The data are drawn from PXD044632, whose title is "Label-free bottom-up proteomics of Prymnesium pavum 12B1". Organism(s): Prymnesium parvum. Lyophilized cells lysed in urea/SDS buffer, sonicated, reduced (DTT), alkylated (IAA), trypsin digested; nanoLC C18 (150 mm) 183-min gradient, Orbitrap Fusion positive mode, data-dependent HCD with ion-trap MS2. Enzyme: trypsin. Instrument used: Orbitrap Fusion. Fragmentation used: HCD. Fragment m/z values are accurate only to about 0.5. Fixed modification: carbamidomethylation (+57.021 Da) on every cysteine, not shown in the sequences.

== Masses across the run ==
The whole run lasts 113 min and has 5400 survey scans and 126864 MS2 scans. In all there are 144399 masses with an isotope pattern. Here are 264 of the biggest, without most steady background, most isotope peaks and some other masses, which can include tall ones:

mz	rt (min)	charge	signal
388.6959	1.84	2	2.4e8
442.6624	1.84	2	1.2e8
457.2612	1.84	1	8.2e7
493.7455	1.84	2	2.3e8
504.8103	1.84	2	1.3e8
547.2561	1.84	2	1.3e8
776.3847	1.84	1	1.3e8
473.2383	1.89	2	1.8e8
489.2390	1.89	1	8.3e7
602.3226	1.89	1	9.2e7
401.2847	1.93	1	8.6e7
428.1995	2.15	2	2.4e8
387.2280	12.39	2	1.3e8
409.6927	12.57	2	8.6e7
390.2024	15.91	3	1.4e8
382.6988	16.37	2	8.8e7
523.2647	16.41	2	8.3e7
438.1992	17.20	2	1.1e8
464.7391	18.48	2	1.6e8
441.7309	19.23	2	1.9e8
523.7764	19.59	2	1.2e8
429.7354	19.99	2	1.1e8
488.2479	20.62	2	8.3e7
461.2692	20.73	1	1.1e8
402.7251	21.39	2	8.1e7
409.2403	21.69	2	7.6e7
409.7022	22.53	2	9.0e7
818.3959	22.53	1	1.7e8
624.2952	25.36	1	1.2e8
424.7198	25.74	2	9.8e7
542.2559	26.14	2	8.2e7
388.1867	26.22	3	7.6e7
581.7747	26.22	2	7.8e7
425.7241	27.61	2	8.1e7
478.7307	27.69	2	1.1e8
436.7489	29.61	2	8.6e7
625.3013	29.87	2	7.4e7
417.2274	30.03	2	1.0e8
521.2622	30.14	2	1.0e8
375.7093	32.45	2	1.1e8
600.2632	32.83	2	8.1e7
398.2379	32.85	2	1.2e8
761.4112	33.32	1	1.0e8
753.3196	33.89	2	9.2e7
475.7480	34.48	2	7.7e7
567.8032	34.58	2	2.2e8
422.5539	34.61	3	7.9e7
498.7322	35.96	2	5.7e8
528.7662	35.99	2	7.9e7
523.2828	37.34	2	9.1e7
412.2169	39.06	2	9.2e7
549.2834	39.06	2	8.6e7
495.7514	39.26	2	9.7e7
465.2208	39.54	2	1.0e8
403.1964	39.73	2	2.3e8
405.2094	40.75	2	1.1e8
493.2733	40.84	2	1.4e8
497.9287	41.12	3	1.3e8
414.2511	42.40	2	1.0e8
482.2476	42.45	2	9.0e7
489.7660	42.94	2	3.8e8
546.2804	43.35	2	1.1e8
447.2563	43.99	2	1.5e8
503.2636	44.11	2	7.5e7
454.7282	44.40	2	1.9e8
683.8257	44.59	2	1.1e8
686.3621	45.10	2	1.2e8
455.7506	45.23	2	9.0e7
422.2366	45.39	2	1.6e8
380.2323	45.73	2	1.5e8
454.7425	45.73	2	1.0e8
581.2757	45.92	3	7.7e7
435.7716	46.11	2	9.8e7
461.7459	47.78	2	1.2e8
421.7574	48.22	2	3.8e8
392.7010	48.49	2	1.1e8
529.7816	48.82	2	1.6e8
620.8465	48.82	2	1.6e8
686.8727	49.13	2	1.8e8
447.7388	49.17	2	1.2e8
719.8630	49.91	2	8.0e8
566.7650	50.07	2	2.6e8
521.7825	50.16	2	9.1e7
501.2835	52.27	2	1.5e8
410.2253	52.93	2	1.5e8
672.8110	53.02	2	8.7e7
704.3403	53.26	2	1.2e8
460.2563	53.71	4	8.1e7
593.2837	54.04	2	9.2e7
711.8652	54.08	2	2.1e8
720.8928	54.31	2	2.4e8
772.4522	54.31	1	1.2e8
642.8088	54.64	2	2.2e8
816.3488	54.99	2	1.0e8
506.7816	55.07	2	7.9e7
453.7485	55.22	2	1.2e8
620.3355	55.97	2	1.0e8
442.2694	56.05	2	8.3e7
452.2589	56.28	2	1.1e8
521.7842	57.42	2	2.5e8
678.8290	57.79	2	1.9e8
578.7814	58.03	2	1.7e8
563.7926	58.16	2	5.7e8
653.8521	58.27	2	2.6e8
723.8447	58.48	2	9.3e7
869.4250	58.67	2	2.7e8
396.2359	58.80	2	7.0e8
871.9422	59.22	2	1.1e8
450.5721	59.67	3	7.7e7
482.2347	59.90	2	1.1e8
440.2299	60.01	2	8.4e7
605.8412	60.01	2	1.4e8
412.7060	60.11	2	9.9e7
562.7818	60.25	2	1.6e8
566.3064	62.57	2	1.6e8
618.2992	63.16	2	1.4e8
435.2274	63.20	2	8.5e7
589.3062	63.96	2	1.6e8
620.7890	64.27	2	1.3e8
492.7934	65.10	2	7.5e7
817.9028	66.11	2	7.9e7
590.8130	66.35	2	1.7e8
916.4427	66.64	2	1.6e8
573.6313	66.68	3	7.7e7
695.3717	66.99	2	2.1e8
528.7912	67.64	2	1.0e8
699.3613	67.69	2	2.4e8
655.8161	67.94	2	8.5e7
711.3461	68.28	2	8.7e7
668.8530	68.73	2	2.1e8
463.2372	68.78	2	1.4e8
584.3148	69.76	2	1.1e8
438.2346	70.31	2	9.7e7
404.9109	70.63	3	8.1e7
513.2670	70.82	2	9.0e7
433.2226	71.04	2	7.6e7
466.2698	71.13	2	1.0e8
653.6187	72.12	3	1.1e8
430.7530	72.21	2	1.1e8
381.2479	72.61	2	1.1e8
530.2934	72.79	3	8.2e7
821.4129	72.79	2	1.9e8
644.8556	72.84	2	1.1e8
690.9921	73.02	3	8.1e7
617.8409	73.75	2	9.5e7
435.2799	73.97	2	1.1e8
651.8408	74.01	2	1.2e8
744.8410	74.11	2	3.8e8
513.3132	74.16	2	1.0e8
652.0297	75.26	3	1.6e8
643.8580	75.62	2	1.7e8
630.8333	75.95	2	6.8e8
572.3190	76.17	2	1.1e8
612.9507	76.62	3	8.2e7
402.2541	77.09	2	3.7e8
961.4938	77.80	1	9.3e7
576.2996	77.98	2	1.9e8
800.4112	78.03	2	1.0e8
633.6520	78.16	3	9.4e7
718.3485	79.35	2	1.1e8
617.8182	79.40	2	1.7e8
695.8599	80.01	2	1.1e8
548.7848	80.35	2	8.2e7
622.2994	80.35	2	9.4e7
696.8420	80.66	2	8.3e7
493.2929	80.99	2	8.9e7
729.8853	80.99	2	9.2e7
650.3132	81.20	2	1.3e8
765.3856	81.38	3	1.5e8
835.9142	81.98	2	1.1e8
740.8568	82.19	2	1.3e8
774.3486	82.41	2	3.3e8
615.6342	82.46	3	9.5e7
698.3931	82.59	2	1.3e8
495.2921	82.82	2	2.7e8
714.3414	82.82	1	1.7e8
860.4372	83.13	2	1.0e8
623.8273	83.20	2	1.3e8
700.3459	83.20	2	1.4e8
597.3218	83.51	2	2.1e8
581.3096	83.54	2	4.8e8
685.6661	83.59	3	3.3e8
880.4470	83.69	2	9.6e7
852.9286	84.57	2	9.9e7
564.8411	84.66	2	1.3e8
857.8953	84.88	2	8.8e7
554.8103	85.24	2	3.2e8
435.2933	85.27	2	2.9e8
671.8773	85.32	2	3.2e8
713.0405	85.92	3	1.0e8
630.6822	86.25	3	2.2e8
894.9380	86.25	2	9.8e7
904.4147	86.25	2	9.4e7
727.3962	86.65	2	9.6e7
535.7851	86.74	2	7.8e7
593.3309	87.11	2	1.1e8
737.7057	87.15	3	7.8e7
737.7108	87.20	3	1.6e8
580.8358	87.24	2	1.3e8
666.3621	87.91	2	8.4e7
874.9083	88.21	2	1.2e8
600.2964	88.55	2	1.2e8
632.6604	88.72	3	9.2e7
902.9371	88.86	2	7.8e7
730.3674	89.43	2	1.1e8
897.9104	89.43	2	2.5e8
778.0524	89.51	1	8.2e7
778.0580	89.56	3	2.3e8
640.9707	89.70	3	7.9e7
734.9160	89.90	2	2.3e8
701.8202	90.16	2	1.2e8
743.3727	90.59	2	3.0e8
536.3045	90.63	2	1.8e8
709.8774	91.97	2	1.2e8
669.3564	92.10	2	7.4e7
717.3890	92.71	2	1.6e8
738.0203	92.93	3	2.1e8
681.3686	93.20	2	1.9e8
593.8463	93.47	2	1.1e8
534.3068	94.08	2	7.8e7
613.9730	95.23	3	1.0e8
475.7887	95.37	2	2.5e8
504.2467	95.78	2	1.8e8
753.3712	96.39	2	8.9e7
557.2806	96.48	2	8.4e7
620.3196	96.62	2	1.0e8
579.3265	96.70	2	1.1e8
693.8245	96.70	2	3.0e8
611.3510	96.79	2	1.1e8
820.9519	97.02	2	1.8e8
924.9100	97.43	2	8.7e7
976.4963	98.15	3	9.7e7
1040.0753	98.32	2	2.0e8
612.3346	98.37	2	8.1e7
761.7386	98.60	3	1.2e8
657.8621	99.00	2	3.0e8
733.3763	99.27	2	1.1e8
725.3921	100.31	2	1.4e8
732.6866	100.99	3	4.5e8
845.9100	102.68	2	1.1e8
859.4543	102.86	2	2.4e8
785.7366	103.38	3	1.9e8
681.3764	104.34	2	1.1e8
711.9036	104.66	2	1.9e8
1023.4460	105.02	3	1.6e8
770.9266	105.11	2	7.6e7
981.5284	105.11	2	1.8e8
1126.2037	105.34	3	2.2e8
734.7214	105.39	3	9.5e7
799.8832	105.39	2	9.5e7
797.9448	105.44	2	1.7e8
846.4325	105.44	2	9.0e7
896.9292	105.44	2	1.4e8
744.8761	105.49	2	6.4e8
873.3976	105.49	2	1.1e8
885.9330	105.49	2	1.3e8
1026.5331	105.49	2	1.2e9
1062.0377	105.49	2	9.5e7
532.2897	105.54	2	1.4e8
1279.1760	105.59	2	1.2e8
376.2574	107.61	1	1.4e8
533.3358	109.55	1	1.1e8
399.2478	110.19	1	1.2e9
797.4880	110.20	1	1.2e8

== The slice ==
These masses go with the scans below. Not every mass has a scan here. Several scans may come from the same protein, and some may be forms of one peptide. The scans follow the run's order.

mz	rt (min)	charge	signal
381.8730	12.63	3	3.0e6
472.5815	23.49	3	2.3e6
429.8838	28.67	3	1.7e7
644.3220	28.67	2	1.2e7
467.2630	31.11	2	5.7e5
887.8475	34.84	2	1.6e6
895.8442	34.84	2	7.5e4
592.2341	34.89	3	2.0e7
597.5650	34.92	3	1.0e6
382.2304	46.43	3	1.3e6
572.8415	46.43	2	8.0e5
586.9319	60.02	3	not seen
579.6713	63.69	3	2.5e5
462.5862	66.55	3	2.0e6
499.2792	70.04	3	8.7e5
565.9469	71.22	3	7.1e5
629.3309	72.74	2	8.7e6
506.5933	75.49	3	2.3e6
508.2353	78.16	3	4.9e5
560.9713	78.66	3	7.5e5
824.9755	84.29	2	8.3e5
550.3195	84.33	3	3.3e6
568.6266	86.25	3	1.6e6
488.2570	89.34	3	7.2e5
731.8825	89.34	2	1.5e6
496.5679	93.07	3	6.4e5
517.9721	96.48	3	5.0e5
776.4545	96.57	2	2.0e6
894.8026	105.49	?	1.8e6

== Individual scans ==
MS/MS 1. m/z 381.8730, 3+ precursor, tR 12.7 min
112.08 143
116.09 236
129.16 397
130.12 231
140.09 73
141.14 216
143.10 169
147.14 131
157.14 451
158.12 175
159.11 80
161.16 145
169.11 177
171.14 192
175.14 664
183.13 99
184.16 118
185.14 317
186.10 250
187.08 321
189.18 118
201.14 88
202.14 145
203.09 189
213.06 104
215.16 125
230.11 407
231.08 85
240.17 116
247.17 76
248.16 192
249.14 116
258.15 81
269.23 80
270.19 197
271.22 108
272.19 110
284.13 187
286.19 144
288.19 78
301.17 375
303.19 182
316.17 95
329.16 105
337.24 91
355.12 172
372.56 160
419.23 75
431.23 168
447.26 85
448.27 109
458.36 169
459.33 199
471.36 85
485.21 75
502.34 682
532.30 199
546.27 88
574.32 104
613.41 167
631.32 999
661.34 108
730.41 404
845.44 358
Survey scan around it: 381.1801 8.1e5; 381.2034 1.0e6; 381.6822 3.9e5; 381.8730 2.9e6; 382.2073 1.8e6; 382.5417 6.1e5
Interpretation: IANDVEAQKR (firm, 99%)
Peak assignments:
ion	m/z
y1	175.14
y2	303.19
y3	431.23
y4	502.34
y5	631.32
y5++	316.17
y6	730.41
y7	845.44
b2	185.14
y2-NH3	286.19
b5-H2O++	248.16
a2 or y1-H2O	157.14

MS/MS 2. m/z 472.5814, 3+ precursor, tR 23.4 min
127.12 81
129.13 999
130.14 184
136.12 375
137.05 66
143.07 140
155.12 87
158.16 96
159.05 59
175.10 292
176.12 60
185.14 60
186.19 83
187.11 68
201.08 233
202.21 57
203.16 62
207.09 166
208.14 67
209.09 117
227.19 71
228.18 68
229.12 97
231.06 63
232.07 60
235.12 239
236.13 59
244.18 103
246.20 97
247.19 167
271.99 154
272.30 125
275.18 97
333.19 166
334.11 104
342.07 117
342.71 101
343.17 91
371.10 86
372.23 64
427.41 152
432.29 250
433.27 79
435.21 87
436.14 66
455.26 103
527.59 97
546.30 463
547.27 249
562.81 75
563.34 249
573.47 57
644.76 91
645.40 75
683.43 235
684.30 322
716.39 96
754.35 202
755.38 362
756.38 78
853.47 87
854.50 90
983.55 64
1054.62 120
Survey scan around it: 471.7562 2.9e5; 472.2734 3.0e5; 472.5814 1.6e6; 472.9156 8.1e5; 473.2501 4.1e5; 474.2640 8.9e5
Interpretation: KYAAEVAHNVSAR (firm, 99%)
Peak assignments:
ion	m/z
y1	175.10
y2	246.20
y3	333.19
y4	432.29
y5	546.30
y6	683.43
y6++	342.07
y7	754.35
y8	853.47
y8++	427.41
y10++	527.59
y11++	562.81
y12++	644.76
y2-NH3	229.12
b2-NH3	275.18
b6-NH3	645.40
b7-NH3	716.39
immonium Y	136.12
y4 iso1	433.27

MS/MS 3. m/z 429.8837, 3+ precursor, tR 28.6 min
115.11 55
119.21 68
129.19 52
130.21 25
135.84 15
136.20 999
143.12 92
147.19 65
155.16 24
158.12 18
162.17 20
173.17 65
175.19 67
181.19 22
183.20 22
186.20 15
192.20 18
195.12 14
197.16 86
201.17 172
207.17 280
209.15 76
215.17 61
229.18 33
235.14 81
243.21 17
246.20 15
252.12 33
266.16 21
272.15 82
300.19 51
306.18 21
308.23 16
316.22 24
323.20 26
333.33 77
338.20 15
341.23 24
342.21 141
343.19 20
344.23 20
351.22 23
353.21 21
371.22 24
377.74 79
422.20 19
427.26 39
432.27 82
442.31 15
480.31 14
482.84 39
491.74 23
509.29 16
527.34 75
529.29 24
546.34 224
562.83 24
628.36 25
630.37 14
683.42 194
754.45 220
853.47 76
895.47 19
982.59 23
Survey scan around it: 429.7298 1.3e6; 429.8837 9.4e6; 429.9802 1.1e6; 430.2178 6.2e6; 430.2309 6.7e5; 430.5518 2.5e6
Against scan 2, the neutral mass is about 128.09 Da lighter. The peaks in common include scan 2's y5, y6, y6++, y7, y8, y8++, y10++ and y11++.
Interpretation: YAAEVAHNVSAR (firm, 99%)
Peak assignments:
ion	m/z
y1	175.19
y4	432.27
y5	546.34
y6	683.42
y6++	342.21
y7	754.45
y7++	377.74
y8	853.47
y8++	427.26
y9	982.59
y9++	491.74
y10++	527.34
y11++	562.83
b2	235.14
b3	306.18
y2-NH3	229.18
y3-NH3	316.22
y5-NH3	529.29
y9-H2O++	482.84
a2	207.17
immonium Y	136.20

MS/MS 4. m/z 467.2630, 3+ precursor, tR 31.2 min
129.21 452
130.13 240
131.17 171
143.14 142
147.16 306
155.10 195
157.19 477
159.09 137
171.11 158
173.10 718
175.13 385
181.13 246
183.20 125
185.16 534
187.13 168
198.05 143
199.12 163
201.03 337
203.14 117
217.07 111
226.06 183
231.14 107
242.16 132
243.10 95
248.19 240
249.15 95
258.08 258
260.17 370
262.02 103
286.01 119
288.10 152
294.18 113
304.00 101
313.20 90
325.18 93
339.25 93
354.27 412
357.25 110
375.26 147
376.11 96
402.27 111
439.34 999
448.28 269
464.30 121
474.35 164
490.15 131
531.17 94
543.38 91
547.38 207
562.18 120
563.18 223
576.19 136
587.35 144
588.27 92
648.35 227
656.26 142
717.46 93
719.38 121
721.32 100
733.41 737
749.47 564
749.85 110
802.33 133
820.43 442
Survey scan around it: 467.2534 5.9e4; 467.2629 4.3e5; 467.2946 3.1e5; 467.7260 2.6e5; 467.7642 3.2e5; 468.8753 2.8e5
Interpretation: unidentified

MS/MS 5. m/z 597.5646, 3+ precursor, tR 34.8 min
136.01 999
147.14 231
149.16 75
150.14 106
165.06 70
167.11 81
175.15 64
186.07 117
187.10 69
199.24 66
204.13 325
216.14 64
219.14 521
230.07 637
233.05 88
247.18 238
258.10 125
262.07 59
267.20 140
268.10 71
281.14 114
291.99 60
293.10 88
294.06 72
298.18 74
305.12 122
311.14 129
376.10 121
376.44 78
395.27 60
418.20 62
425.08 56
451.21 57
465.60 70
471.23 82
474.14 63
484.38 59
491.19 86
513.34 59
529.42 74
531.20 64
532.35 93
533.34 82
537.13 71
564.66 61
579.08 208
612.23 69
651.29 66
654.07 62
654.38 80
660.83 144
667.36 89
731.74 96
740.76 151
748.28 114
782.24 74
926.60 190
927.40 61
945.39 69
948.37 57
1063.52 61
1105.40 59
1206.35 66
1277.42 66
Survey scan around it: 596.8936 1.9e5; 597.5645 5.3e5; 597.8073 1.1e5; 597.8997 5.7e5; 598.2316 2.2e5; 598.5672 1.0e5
Interpretation: YM[Oxidation]CPCHGSQYDATGK (firm, 99%)
Peak assignments:
ion	m/z
y1	147.14
y2	204.13
y3	305.12
y4	376.10
y5	491.19
y6	654.38
y7	782.24
y9	926.60
y10	1063.52
y10++	532.35
y11++	612.23
y12++	660.83
y13++	740.76
b2	311.14
b3	471.23
y2-H2O	186.07
y5-NH3	474.14
y13-H2O++	731.74
b2-H2O	293.10
immonium Y	136.01

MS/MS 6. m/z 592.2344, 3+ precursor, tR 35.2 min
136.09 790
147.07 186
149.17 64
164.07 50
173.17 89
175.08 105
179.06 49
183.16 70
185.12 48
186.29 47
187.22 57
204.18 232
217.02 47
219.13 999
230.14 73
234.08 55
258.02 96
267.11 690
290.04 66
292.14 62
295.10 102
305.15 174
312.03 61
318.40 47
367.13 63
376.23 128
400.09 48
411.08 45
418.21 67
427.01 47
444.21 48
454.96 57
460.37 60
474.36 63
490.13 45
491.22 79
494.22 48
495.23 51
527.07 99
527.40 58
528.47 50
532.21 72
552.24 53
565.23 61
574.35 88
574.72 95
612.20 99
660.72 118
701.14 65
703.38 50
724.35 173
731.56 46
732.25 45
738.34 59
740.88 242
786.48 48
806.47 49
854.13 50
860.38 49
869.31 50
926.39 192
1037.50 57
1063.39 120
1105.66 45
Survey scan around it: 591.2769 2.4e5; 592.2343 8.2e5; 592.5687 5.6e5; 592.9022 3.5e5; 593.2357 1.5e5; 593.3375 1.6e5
Relative to scan 5, the neutral mass is about 15.99 Da lighter. Shared peaks include scan 5's y3, y4, y5, y9, y10, y11++, y12++ and y13++. Shifted by that mass: that scan's b2 to 295.10.
Interpretation: YMCPCHGSQYDATGK (firm, 99%)
Peak assignments:
ion	m/z
y1	147.07
y2	204.18
y3	305.15
y4	376.23
y5	491.22
y8	869.31
y9	926.39
y10	1063.39
y11++	612.20
y12++	660.72
y13++	740.88
b2	295.10
b13++	786.48
a2	267.11
immonium Y	136.09

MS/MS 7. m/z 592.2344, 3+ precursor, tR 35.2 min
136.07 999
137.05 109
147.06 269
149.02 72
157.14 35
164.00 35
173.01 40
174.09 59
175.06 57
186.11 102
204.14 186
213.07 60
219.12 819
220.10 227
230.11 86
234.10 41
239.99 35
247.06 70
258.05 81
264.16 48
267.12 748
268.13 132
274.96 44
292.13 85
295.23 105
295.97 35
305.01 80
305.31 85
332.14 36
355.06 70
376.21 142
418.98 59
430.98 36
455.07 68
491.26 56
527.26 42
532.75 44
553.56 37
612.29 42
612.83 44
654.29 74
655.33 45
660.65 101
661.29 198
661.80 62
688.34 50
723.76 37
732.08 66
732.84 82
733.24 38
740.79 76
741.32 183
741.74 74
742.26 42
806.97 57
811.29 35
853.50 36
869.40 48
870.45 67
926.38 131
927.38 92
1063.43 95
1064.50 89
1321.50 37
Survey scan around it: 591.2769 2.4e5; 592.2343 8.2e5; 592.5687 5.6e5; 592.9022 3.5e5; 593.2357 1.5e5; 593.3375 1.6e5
The same precursor as scan 6 and at about the same time. Recurring here: scan 6's y3, y4, y5, y8, y9, y10, y11++ and y13++.
Interpretation: YMCPCHGSQYDATGK (firm, 99%)
Peak assignments:
ion	m/z
y1	147.06
y2	204.14
y3	305.31
y4	376.21
y5	491.26
y6	654.29
y8	869.40
y9	926.38
y10	1063.43
y11++	612.29
y12++	661.29
y13++	740.79
b2	295.23
b3	455.07
y2-H2O	186.11
a2	267.12
immonium Y	136.07
y9 iso1	927.38

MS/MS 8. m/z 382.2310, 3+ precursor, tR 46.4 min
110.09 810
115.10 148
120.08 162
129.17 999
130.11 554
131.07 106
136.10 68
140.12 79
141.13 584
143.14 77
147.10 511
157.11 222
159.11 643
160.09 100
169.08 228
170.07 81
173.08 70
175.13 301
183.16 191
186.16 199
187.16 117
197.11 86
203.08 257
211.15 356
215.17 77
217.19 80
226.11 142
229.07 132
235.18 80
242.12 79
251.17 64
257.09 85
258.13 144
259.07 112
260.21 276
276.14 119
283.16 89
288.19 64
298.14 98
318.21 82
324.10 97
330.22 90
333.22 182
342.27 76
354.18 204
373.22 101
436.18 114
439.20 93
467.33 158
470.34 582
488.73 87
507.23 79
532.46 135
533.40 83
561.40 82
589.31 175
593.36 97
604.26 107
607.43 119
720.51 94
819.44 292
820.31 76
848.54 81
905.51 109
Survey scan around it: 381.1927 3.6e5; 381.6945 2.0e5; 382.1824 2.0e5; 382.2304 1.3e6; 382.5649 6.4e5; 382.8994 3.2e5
Interpretation: APAGGALHPLLK (firm, 99%)
Peak assignments:
ion	m/z
y1	147.10
y2	260.21
y3	373.22
y4	470.34
y5	607.43
y6	720.51
y8	848.54
y9	905.51
y10++	488.73
b2	169.08
b5	354.18
y1-H2O	129.17
y2-H2O	242.12
a2	141.13
immonium H	110.09

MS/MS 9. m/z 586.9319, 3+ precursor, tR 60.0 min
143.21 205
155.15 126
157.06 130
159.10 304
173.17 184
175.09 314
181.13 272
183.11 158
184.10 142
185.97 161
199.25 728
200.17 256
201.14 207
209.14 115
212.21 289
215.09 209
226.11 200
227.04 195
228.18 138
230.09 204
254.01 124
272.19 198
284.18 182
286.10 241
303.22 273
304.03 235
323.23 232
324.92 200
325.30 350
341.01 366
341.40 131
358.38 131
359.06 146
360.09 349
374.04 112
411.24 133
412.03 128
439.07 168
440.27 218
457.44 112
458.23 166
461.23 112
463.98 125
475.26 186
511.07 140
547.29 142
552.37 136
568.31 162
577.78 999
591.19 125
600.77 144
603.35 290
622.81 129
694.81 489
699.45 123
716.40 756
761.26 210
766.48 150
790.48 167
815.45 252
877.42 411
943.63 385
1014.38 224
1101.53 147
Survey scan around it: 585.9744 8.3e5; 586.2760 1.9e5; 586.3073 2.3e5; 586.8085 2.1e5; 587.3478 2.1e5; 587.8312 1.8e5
Interpretation: EAAVGMDAHSVDCLGAR (firm, 99%)
Peak assignments:
ion	m/z
y1	175.09
y3	303.22
y7	790.48
y8	877.42
y11++	600.77
y13++	694.81
y16++	815.45
b3	272.19
b2-H2O	183.11
a2	173.17

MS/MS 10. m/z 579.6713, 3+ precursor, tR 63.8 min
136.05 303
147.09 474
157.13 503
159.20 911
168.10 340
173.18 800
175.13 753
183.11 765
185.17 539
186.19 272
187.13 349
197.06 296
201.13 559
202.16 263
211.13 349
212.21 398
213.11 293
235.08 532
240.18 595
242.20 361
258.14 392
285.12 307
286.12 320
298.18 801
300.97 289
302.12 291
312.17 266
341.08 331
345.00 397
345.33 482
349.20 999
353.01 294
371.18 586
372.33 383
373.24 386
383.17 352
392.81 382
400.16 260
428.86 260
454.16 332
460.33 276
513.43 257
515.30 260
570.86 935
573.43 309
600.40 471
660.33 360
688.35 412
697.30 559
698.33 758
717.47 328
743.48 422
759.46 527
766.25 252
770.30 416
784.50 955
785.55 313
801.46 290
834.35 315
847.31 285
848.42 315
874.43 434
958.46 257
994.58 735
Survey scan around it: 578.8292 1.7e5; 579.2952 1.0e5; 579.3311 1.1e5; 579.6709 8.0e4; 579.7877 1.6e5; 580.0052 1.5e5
Interpretation: IKEQLMPISPSLKPR (firm, 99%)
Peak assignments:
ion	m/z
y1	175.13
y3	400.16
y4	513.43
y5	600.40
y5++	300.97
y6	697.30
y7	784.50
y7++	392.81
y9	994.58
b2	242.20
b3	371.18
b6	743.48
y1-H2O	157.13
y7 iso1	785.55

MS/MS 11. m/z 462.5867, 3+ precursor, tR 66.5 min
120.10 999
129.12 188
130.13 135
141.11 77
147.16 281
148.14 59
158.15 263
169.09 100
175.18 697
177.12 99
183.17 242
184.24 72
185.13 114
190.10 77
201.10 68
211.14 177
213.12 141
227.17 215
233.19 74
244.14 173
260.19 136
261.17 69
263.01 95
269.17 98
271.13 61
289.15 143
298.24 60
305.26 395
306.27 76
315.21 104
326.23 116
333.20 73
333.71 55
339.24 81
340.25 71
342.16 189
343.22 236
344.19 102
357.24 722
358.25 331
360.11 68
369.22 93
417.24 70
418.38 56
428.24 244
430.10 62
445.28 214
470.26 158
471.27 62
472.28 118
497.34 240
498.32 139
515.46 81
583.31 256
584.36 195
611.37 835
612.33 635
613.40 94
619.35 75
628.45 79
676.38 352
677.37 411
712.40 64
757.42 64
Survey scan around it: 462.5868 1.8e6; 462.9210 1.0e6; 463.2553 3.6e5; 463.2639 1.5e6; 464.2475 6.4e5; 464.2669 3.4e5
Interpretation: SRVPGNVGFDPLK (firm, 99%)
Peak assignments:
ion	m/z
y1	147.16
y2	260.19
y3	357.24
y4	472.28
y5	619.35
y6	676.38
y8++	445.28
b2	244.14
b3	343.22
b5	497.34
b6	611.37
b10++	515.46
y1-H2O	129.12
y7-H2O	757.42
b2-NH3	227.17
b3-NH3	326.23
a3	315.21
immonium F	120.10

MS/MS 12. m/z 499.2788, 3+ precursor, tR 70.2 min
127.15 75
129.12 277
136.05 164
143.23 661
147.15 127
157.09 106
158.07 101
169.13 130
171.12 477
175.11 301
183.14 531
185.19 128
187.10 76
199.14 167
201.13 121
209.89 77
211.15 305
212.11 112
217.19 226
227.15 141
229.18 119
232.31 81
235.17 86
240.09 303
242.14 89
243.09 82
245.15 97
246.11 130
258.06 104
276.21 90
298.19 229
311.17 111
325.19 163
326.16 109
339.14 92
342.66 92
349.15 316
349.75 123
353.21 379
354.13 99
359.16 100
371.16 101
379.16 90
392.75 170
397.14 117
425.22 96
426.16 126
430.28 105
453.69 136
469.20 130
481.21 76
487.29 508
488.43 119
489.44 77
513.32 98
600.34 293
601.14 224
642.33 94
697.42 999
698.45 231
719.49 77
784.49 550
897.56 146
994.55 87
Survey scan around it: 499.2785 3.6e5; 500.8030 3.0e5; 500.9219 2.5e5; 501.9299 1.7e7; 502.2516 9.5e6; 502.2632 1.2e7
Against scan 10, the neutral mass is about 241.18 Da lighter. The peaks in common include scan 10's y1, y4, y5, y6, y7, y7++ and y9.
Interpretation: EQLMPISPSLKPR (firm, 99%)
Peak assignments:
ion	m/z
y1	175.11
y4	513.32
y5	600.34
y6	697.42
y6++	349.15
y7	784.49
y7++	392.75
y8	897.56
y9	994.55
b2	258.06
b3	371.16
y1-H2O	157.09
b2-H2O	240.09
b3-H2O	353.21
y6 iso1	698.45

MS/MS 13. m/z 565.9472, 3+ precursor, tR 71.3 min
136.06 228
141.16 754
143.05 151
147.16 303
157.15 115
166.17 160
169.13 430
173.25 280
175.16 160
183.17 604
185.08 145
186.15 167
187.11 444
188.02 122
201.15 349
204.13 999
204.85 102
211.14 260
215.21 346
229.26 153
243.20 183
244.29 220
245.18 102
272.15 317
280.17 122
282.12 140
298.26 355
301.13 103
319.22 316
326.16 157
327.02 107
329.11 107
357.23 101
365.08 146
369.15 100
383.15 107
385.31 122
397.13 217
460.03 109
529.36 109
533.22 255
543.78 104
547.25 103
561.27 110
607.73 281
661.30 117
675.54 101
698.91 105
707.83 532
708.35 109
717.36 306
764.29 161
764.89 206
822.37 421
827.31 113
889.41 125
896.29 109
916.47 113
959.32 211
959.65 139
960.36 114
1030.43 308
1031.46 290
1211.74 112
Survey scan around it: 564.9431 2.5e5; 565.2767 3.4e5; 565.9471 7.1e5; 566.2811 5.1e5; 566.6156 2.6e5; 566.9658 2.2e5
Interpretation: APLSLALAHCDEVDGK (firm, 99%)
Peak assignments:
ion	m/z
y1	147.16
y2	204.13
y3	319.22
y5	547.25
y7	822.37
y8	959.32
y9	1030.43
y11++	607.73
y13++	707.83
y14++	764.29
b2	169.13
b3	282.12
y2-H2O	186.15
y2-NH3	187.11
a2	141.16
b4 or b8++	369.15

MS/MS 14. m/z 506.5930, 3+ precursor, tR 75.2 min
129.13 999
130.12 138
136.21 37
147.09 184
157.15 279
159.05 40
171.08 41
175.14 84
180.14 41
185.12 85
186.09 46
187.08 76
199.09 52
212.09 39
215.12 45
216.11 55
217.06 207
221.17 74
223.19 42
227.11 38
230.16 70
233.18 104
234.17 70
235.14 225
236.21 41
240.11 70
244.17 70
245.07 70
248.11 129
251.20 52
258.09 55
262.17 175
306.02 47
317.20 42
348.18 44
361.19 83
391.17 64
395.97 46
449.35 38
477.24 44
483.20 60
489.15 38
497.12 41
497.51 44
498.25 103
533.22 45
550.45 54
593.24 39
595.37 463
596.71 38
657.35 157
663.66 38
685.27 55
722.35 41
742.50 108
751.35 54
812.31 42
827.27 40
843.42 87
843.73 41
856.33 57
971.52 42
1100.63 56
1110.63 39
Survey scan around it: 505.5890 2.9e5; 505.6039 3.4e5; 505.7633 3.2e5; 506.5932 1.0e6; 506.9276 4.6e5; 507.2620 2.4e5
Interpretation: GVFNEQTFPHITK (firm, 99%)
Peak assignments:
ion	m/z
y1	147.09
y2	248.11
y3	361.19
y4	498.25
y5	595.37
y6	742.50
y7	843.42
y8	971.52
y9	1100.63
b2	157.15
y2-H2O	230.16
b6-H2O	657.35
a2 or y1-H2O	129.13

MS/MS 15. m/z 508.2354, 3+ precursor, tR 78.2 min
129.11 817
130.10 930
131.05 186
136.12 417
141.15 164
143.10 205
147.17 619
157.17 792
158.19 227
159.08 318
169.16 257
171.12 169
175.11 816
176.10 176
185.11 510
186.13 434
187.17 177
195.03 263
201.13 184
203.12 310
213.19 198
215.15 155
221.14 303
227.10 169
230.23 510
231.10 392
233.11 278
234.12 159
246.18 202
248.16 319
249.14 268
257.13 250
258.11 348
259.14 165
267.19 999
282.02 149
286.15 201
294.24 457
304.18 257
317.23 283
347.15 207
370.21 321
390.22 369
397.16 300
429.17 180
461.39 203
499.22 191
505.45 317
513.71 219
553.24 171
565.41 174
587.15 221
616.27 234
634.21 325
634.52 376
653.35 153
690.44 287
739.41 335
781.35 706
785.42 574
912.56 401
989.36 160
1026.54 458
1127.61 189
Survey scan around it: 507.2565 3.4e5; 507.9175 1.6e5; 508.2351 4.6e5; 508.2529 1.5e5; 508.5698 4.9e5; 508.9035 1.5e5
Interpretation: FFTTNMFEDKSR (firm, 98%)
Peak assignments:
ion	m/z
y1	175.11
y3	390.22
y4	505.45
y5	634.52
y6	781.35
y7	912.56
y8	1026.54
y8++	513.71
y9	1127.61
y1-H2O	157.17
y5-H2O	616.27
a2	267.19

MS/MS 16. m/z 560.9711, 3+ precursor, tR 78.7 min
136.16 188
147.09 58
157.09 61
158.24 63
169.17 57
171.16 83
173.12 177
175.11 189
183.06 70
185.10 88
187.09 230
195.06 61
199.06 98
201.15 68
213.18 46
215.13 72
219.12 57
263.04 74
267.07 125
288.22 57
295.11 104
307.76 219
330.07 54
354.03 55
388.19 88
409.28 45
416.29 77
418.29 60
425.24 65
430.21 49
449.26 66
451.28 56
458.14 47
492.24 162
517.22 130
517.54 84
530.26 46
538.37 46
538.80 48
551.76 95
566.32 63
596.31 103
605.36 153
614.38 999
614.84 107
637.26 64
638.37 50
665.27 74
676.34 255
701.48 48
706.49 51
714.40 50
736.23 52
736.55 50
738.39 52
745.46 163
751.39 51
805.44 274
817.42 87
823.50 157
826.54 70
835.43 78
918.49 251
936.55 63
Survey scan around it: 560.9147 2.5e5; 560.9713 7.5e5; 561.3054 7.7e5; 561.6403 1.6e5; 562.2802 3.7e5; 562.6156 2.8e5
Interpretation: VVLHTDASLMPTQLR (firm, 99%)
Peak assignments:
ion	m/z
y1	175.11
y2	288.22
y3	416.29
y4	517.22
y5	614.38
y5++	307.76
y6	745.46
y10++	566.32
b2	199.06
b4	449.26
b6	665.27
b7	736.55
b8	823.50
b9	936.55
y5-H2O	596.31
y12-H2O++	676.34
b8-H2O	805.44
b9-H2O	918.49
a2	171.16

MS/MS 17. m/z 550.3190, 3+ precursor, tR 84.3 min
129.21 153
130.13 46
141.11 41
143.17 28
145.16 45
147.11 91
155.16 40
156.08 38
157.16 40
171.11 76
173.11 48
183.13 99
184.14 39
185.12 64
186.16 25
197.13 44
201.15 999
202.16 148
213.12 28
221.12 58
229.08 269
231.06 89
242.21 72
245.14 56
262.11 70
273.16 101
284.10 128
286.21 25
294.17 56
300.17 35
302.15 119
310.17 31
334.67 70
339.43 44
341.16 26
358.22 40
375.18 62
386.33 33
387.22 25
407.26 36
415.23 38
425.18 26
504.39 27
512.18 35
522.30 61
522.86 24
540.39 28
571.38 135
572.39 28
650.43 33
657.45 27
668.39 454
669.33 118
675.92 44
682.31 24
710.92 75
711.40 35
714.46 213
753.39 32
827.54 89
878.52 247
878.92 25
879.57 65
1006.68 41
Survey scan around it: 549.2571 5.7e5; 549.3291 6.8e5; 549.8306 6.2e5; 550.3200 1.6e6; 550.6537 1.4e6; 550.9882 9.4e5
Interpretation: DLATEIKPIPPVIDK (firm, 99%)
Peak assignments:
ion	m/z
y1	147.11
y2	262.11
y3	375.18
y5	571.38
y6	668.39
y8	878.52
y9	1006.68
y13++	710.92
b2	229.08
b3	300.17
b7++	386.33
y2-NH3	245.14
y3-NH3	358.22
y6-H2O	650.43
b7-H2O	753.39
a2	201.15
y5 iso1	572.39
y6 iso1	669.33

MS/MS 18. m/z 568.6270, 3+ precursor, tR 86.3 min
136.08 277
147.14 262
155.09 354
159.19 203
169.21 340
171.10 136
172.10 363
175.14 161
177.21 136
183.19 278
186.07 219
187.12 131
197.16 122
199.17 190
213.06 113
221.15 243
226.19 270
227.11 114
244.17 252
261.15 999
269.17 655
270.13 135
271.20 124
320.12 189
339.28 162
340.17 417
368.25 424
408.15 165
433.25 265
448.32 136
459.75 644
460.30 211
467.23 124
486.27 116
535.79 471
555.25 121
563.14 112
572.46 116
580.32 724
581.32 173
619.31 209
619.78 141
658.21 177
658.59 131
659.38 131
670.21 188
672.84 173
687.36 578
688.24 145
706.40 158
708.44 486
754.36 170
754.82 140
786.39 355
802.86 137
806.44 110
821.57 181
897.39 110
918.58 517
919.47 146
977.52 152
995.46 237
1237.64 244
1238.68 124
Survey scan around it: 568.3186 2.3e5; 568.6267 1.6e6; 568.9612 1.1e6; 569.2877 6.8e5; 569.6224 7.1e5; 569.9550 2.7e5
Interpretation: VPGNVGFDPLKFGDNK (firm, 99%)
Peak assignments:
ion	m/z
y1	147.14
y2	261.15
y4	433.25
y5	580.32
y6	708.44
y7	821.57
y8	918.58
y8++	459.75
y11	1237.64
y11++	619.31
y14++	754.36
y15++	802.86
y15+++	535.79
b2	197.16
b4	368.25
b5	467.23
b8	786.39
y2-NH3	244.17
a2	169.21
a3	226.19
y5 iso1	581.32
y8 iso1	919.47
y11 iso1	1238.68

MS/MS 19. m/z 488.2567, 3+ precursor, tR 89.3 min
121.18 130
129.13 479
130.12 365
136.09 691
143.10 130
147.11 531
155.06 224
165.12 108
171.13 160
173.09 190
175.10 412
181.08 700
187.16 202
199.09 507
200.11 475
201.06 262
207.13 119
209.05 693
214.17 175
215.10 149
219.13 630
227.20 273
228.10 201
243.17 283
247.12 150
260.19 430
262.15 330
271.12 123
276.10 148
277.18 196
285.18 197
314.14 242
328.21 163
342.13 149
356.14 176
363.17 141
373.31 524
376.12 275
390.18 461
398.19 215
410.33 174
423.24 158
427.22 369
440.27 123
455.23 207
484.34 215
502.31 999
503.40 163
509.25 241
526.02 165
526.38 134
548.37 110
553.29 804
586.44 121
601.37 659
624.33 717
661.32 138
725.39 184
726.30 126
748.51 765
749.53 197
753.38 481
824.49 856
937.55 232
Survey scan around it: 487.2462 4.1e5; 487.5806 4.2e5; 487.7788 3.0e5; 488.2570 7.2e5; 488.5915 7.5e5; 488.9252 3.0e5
Interpretation: GAAVNLLAEAYQSR (firm, 99%)
Peak assignments:
ion	m/z
y1	175.10
y2	262.15
y3	390.18
y4	553.29
y4++	277.18
y5	624.33
y6	753.38
y7	824.49
y8	937.55
y9++	526.02
b2	129.13
b12++	601.37
b6-NH3	509.25
immonium Y	136.09

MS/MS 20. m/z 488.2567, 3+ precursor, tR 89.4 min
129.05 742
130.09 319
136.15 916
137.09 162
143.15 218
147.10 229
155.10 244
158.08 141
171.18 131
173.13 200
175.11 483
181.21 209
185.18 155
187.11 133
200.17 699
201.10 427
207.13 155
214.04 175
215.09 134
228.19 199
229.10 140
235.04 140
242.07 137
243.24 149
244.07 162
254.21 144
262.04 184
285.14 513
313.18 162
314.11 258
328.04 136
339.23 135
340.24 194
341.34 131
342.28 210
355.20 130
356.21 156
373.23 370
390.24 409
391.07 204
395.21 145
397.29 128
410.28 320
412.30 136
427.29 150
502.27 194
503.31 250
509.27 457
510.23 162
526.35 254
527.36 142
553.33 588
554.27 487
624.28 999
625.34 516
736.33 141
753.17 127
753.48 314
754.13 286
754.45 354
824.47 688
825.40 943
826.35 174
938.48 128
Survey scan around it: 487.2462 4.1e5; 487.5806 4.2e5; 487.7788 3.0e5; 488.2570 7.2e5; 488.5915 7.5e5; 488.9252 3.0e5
Same precursor as scan 19 and at about the same time. Recurring here: scan 19's b2, y1, y3, y4, y5, y6 and y7.
Interpretation: GAAVNLLAEAYQSR (firm, 99%)
Peak assignments:
ion	m/z
y1	175.11
y3	390.24
y4	553.33
y5	624.28
y6	753.48
y7	824.47
b2	129.05
b3	200.17
b6	526.35
b8++	356.21
y3-NH3	373.23
y6-NH3	736.33
b5-H2O	395.21
b6-NH3	509.27
immonium Y	136.15
b6-NH3 iso1	510.23
y5 iso1	625.34

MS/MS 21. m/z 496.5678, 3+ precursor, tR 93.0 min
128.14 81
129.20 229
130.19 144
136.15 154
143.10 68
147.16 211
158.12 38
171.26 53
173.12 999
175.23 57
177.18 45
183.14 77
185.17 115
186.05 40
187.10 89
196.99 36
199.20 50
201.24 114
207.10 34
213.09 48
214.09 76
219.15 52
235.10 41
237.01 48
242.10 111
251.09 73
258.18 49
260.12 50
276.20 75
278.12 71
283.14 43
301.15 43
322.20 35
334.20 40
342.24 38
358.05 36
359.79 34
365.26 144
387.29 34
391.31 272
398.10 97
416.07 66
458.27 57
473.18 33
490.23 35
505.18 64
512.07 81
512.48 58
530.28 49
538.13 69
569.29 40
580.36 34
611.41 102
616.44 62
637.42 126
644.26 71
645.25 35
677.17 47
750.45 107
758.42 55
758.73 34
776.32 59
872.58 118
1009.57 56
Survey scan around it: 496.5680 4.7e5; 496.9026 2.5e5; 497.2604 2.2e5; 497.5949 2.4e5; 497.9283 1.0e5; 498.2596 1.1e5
Interpretation: SLDYHNFVFSMK (firm, 99%)
Peak assignments:
ion	m/z
y1	147.16
y2	278.12
y3	365.26
y4	512.07
y5	611.41
y6	758.42
y7	872.58
y8	1009.57
b2	201.24
b5	616.44
y1-H2O	129.20
a2	173.12
immonium Y	136.15

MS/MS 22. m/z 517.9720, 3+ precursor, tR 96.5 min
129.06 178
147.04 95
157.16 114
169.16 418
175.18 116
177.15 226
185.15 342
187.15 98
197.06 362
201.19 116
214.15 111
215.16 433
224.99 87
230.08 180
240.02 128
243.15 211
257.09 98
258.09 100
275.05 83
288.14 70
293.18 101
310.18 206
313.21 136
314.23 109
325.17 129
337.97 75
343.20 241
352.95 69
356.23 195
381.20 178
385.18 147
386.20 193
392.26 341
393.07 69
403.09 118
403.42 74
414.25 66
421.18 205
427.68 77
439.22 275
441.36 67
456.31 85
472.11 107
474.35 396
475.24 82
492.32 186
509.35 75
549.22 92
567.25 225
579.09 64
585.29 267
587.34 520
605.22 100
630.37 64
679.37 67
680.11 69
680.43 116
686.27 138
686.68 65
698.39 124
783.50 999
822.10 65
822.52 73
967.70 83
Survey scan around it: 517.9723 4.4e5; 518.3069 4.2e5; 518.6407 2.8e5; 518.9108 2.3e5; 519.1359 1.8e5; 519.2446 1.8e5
Interpretation: ELITQLAPVLAQQK (firm, 99%)
Peak assignments:
ion	m/z
y1	147.04
y2	275.05
y3	403.09
y4	474.35
y5	587.34
y7	783.50
y7++	392.26
y8++	427.68
y9	967.70
b2	243.15
b3	356.23
b5	585.29
b6	698.39
y3-NH3	386.20
y4-H2O	456.31
b4-H2O	439.22
b6-H2O	680.43
b12-H2O++	630.37
a2	215.16
b7++ or y3-H2O	385.18
y4 iso1	475.24

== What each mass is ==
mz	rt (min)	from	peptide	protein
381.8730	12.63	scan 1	IANDVEAQKR	Uncharacterized protein (A0AB34IIB7)
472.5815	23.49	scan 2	KYAAEVAHNVSAR	60S ribosomal protein L32 (A0AB34ICY6)
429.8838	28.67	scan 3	YAAEVAHNVSAR	60S ribosomal protein L32 (A0AB34ICY6)
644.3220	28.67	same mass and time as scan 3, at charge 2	YAAEVAHNVSAR	60S ribosomal protein L32 (A0AB34ICY6)
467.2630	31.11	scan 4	unassigned	-
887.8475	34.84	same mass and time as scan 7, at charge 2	YMCPCHGSQYDATGK	plastoquinol--plastocyanin reductase (A0AB34K3G1)
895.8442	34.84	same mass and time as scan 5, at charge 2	YM[Oxidation]CPCHGSQYDATGK	plastoquinol--plastocyanin reductase (A0AB34K3G1)
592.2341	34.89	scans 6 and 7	YMCPCHGSQYDATGK	plastoquinol--plastocyanin reductase (A0AB34K3G1)
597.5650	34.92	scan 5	YM[Oxidation]CPCHGSQYDATGK	plastoquinol--plastocyanin reductase (A0AB34K3G1)
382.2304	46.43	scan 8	APAGGALHPLLK	phenylalanine--tRNA ligase (A0AB34KAJ1)
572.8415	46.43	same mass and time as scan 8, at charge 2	APAGGALHPLLK	phenylalanine--tRNA ligase (A0AB34KAJ1)
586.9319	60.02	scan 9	EAAVGMDAHSVDCLGAR	Amine oxidase (A0AB34ISK6)
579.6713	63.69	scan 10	IKEQLMPISPSLKPR	Serine/threonine protein phosphatase 2A regulatory subunit (A0AB34K0Q9)
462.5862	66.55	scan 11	SRVPGNVGFDPLK	Light-harvesting complex protein (A0AB34K6U6)
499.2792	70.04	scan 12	EQLMPISPSLKPR	Serine/threonine protein phosphatase 2A regulatory subunit (A0AB34K0Q9)
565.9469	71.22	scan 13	APLSLALAHCDEVDGK	plastoquinol--plastocyanin reductase (A0AB34K3G1)
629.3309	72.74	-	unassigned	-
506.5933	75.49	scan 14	GVFNEQTFPHITK	Serine/threonine protein phosphatase 2A regulatory subunit (A0AB34K0Q9)
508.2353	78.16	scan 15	FFTTNMFEDKSR	Light-harvesting complex protein (A0AB34K6U6)
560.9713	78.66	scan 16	VVLHTDASLMPTQLR	Amine oxidase (A0AB34ISK6)
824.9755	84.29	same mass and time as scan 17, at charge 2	DLATEIKPIPPVIDK	RNA helicase (A0AB34IBQ4)
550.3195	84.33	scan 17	DLATEIKPIPPVIDK	RNA helicase (A0AB34IBQ4)
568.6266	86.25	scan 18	VPGNVGFDPLKFGDNK	Light-harvesting complex protein (A0AB34K6U6)
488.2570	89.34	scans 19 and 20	GAAVNLLAEAYQSR	Mg-protoporphyrin IX chelatase (A0AB34K4W5)
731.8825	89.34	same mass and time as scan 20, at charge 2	GAAVNLLAEAYQSR	Mg-protoporphyrin IX chelatase (A0AB34K4W5)
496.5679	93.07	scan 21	SLDYHNFVFSMK	4-hydroxy-3-methylbut-2-en-1-yl diphosphate synthase (ferredoxin), chloroplastic (A0AB34K8B9)
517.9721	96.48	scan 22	ELITQLAPVLAQQK	Uncharacterized protein (A0AB34JU10)
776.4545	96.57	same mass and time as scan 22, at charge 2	ELITQLAPVLAQQK	Uncharacterized protein (A0AB34JU10)
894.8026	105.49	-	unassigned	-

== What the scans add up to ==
- Scans 2 and 3: 2 peptides of 60S ribosomal protein L32 (AB1Y20_016503, A0AB34ICY6). These scans cover residues 92-104 of its 133 residues.
- Scans 5, 6, 7 and 13: 2 peptides of plastoquinol--plastocyanin reductase (AB1Y20_010251, A0AB34K3G1). These scans cover residues 160-174 and 180-195 of its 215 residues.
- Scans 9 and 16: 2 peptides of Amine oxidase (AB1Y20_010887, A0AB34ISK6). These scans cover residues 46-62 and 305-319 of its 478 residues.
- Scans 10, 12 and 14: 3 peptides of Serine/threonine protein phosphatase 2A regulatory subunit (AB1Y20_015384, A0AB34K0Q9). These scans cover residues 134-146 and 497-511 of its 556 residues.
- Scans 11, 15 and 18: 3 peptides of Light-harvesting complex protein (AB1Y20_000956, A0AB34K6U6). These scans cover residues 141-168 of its 214 residues.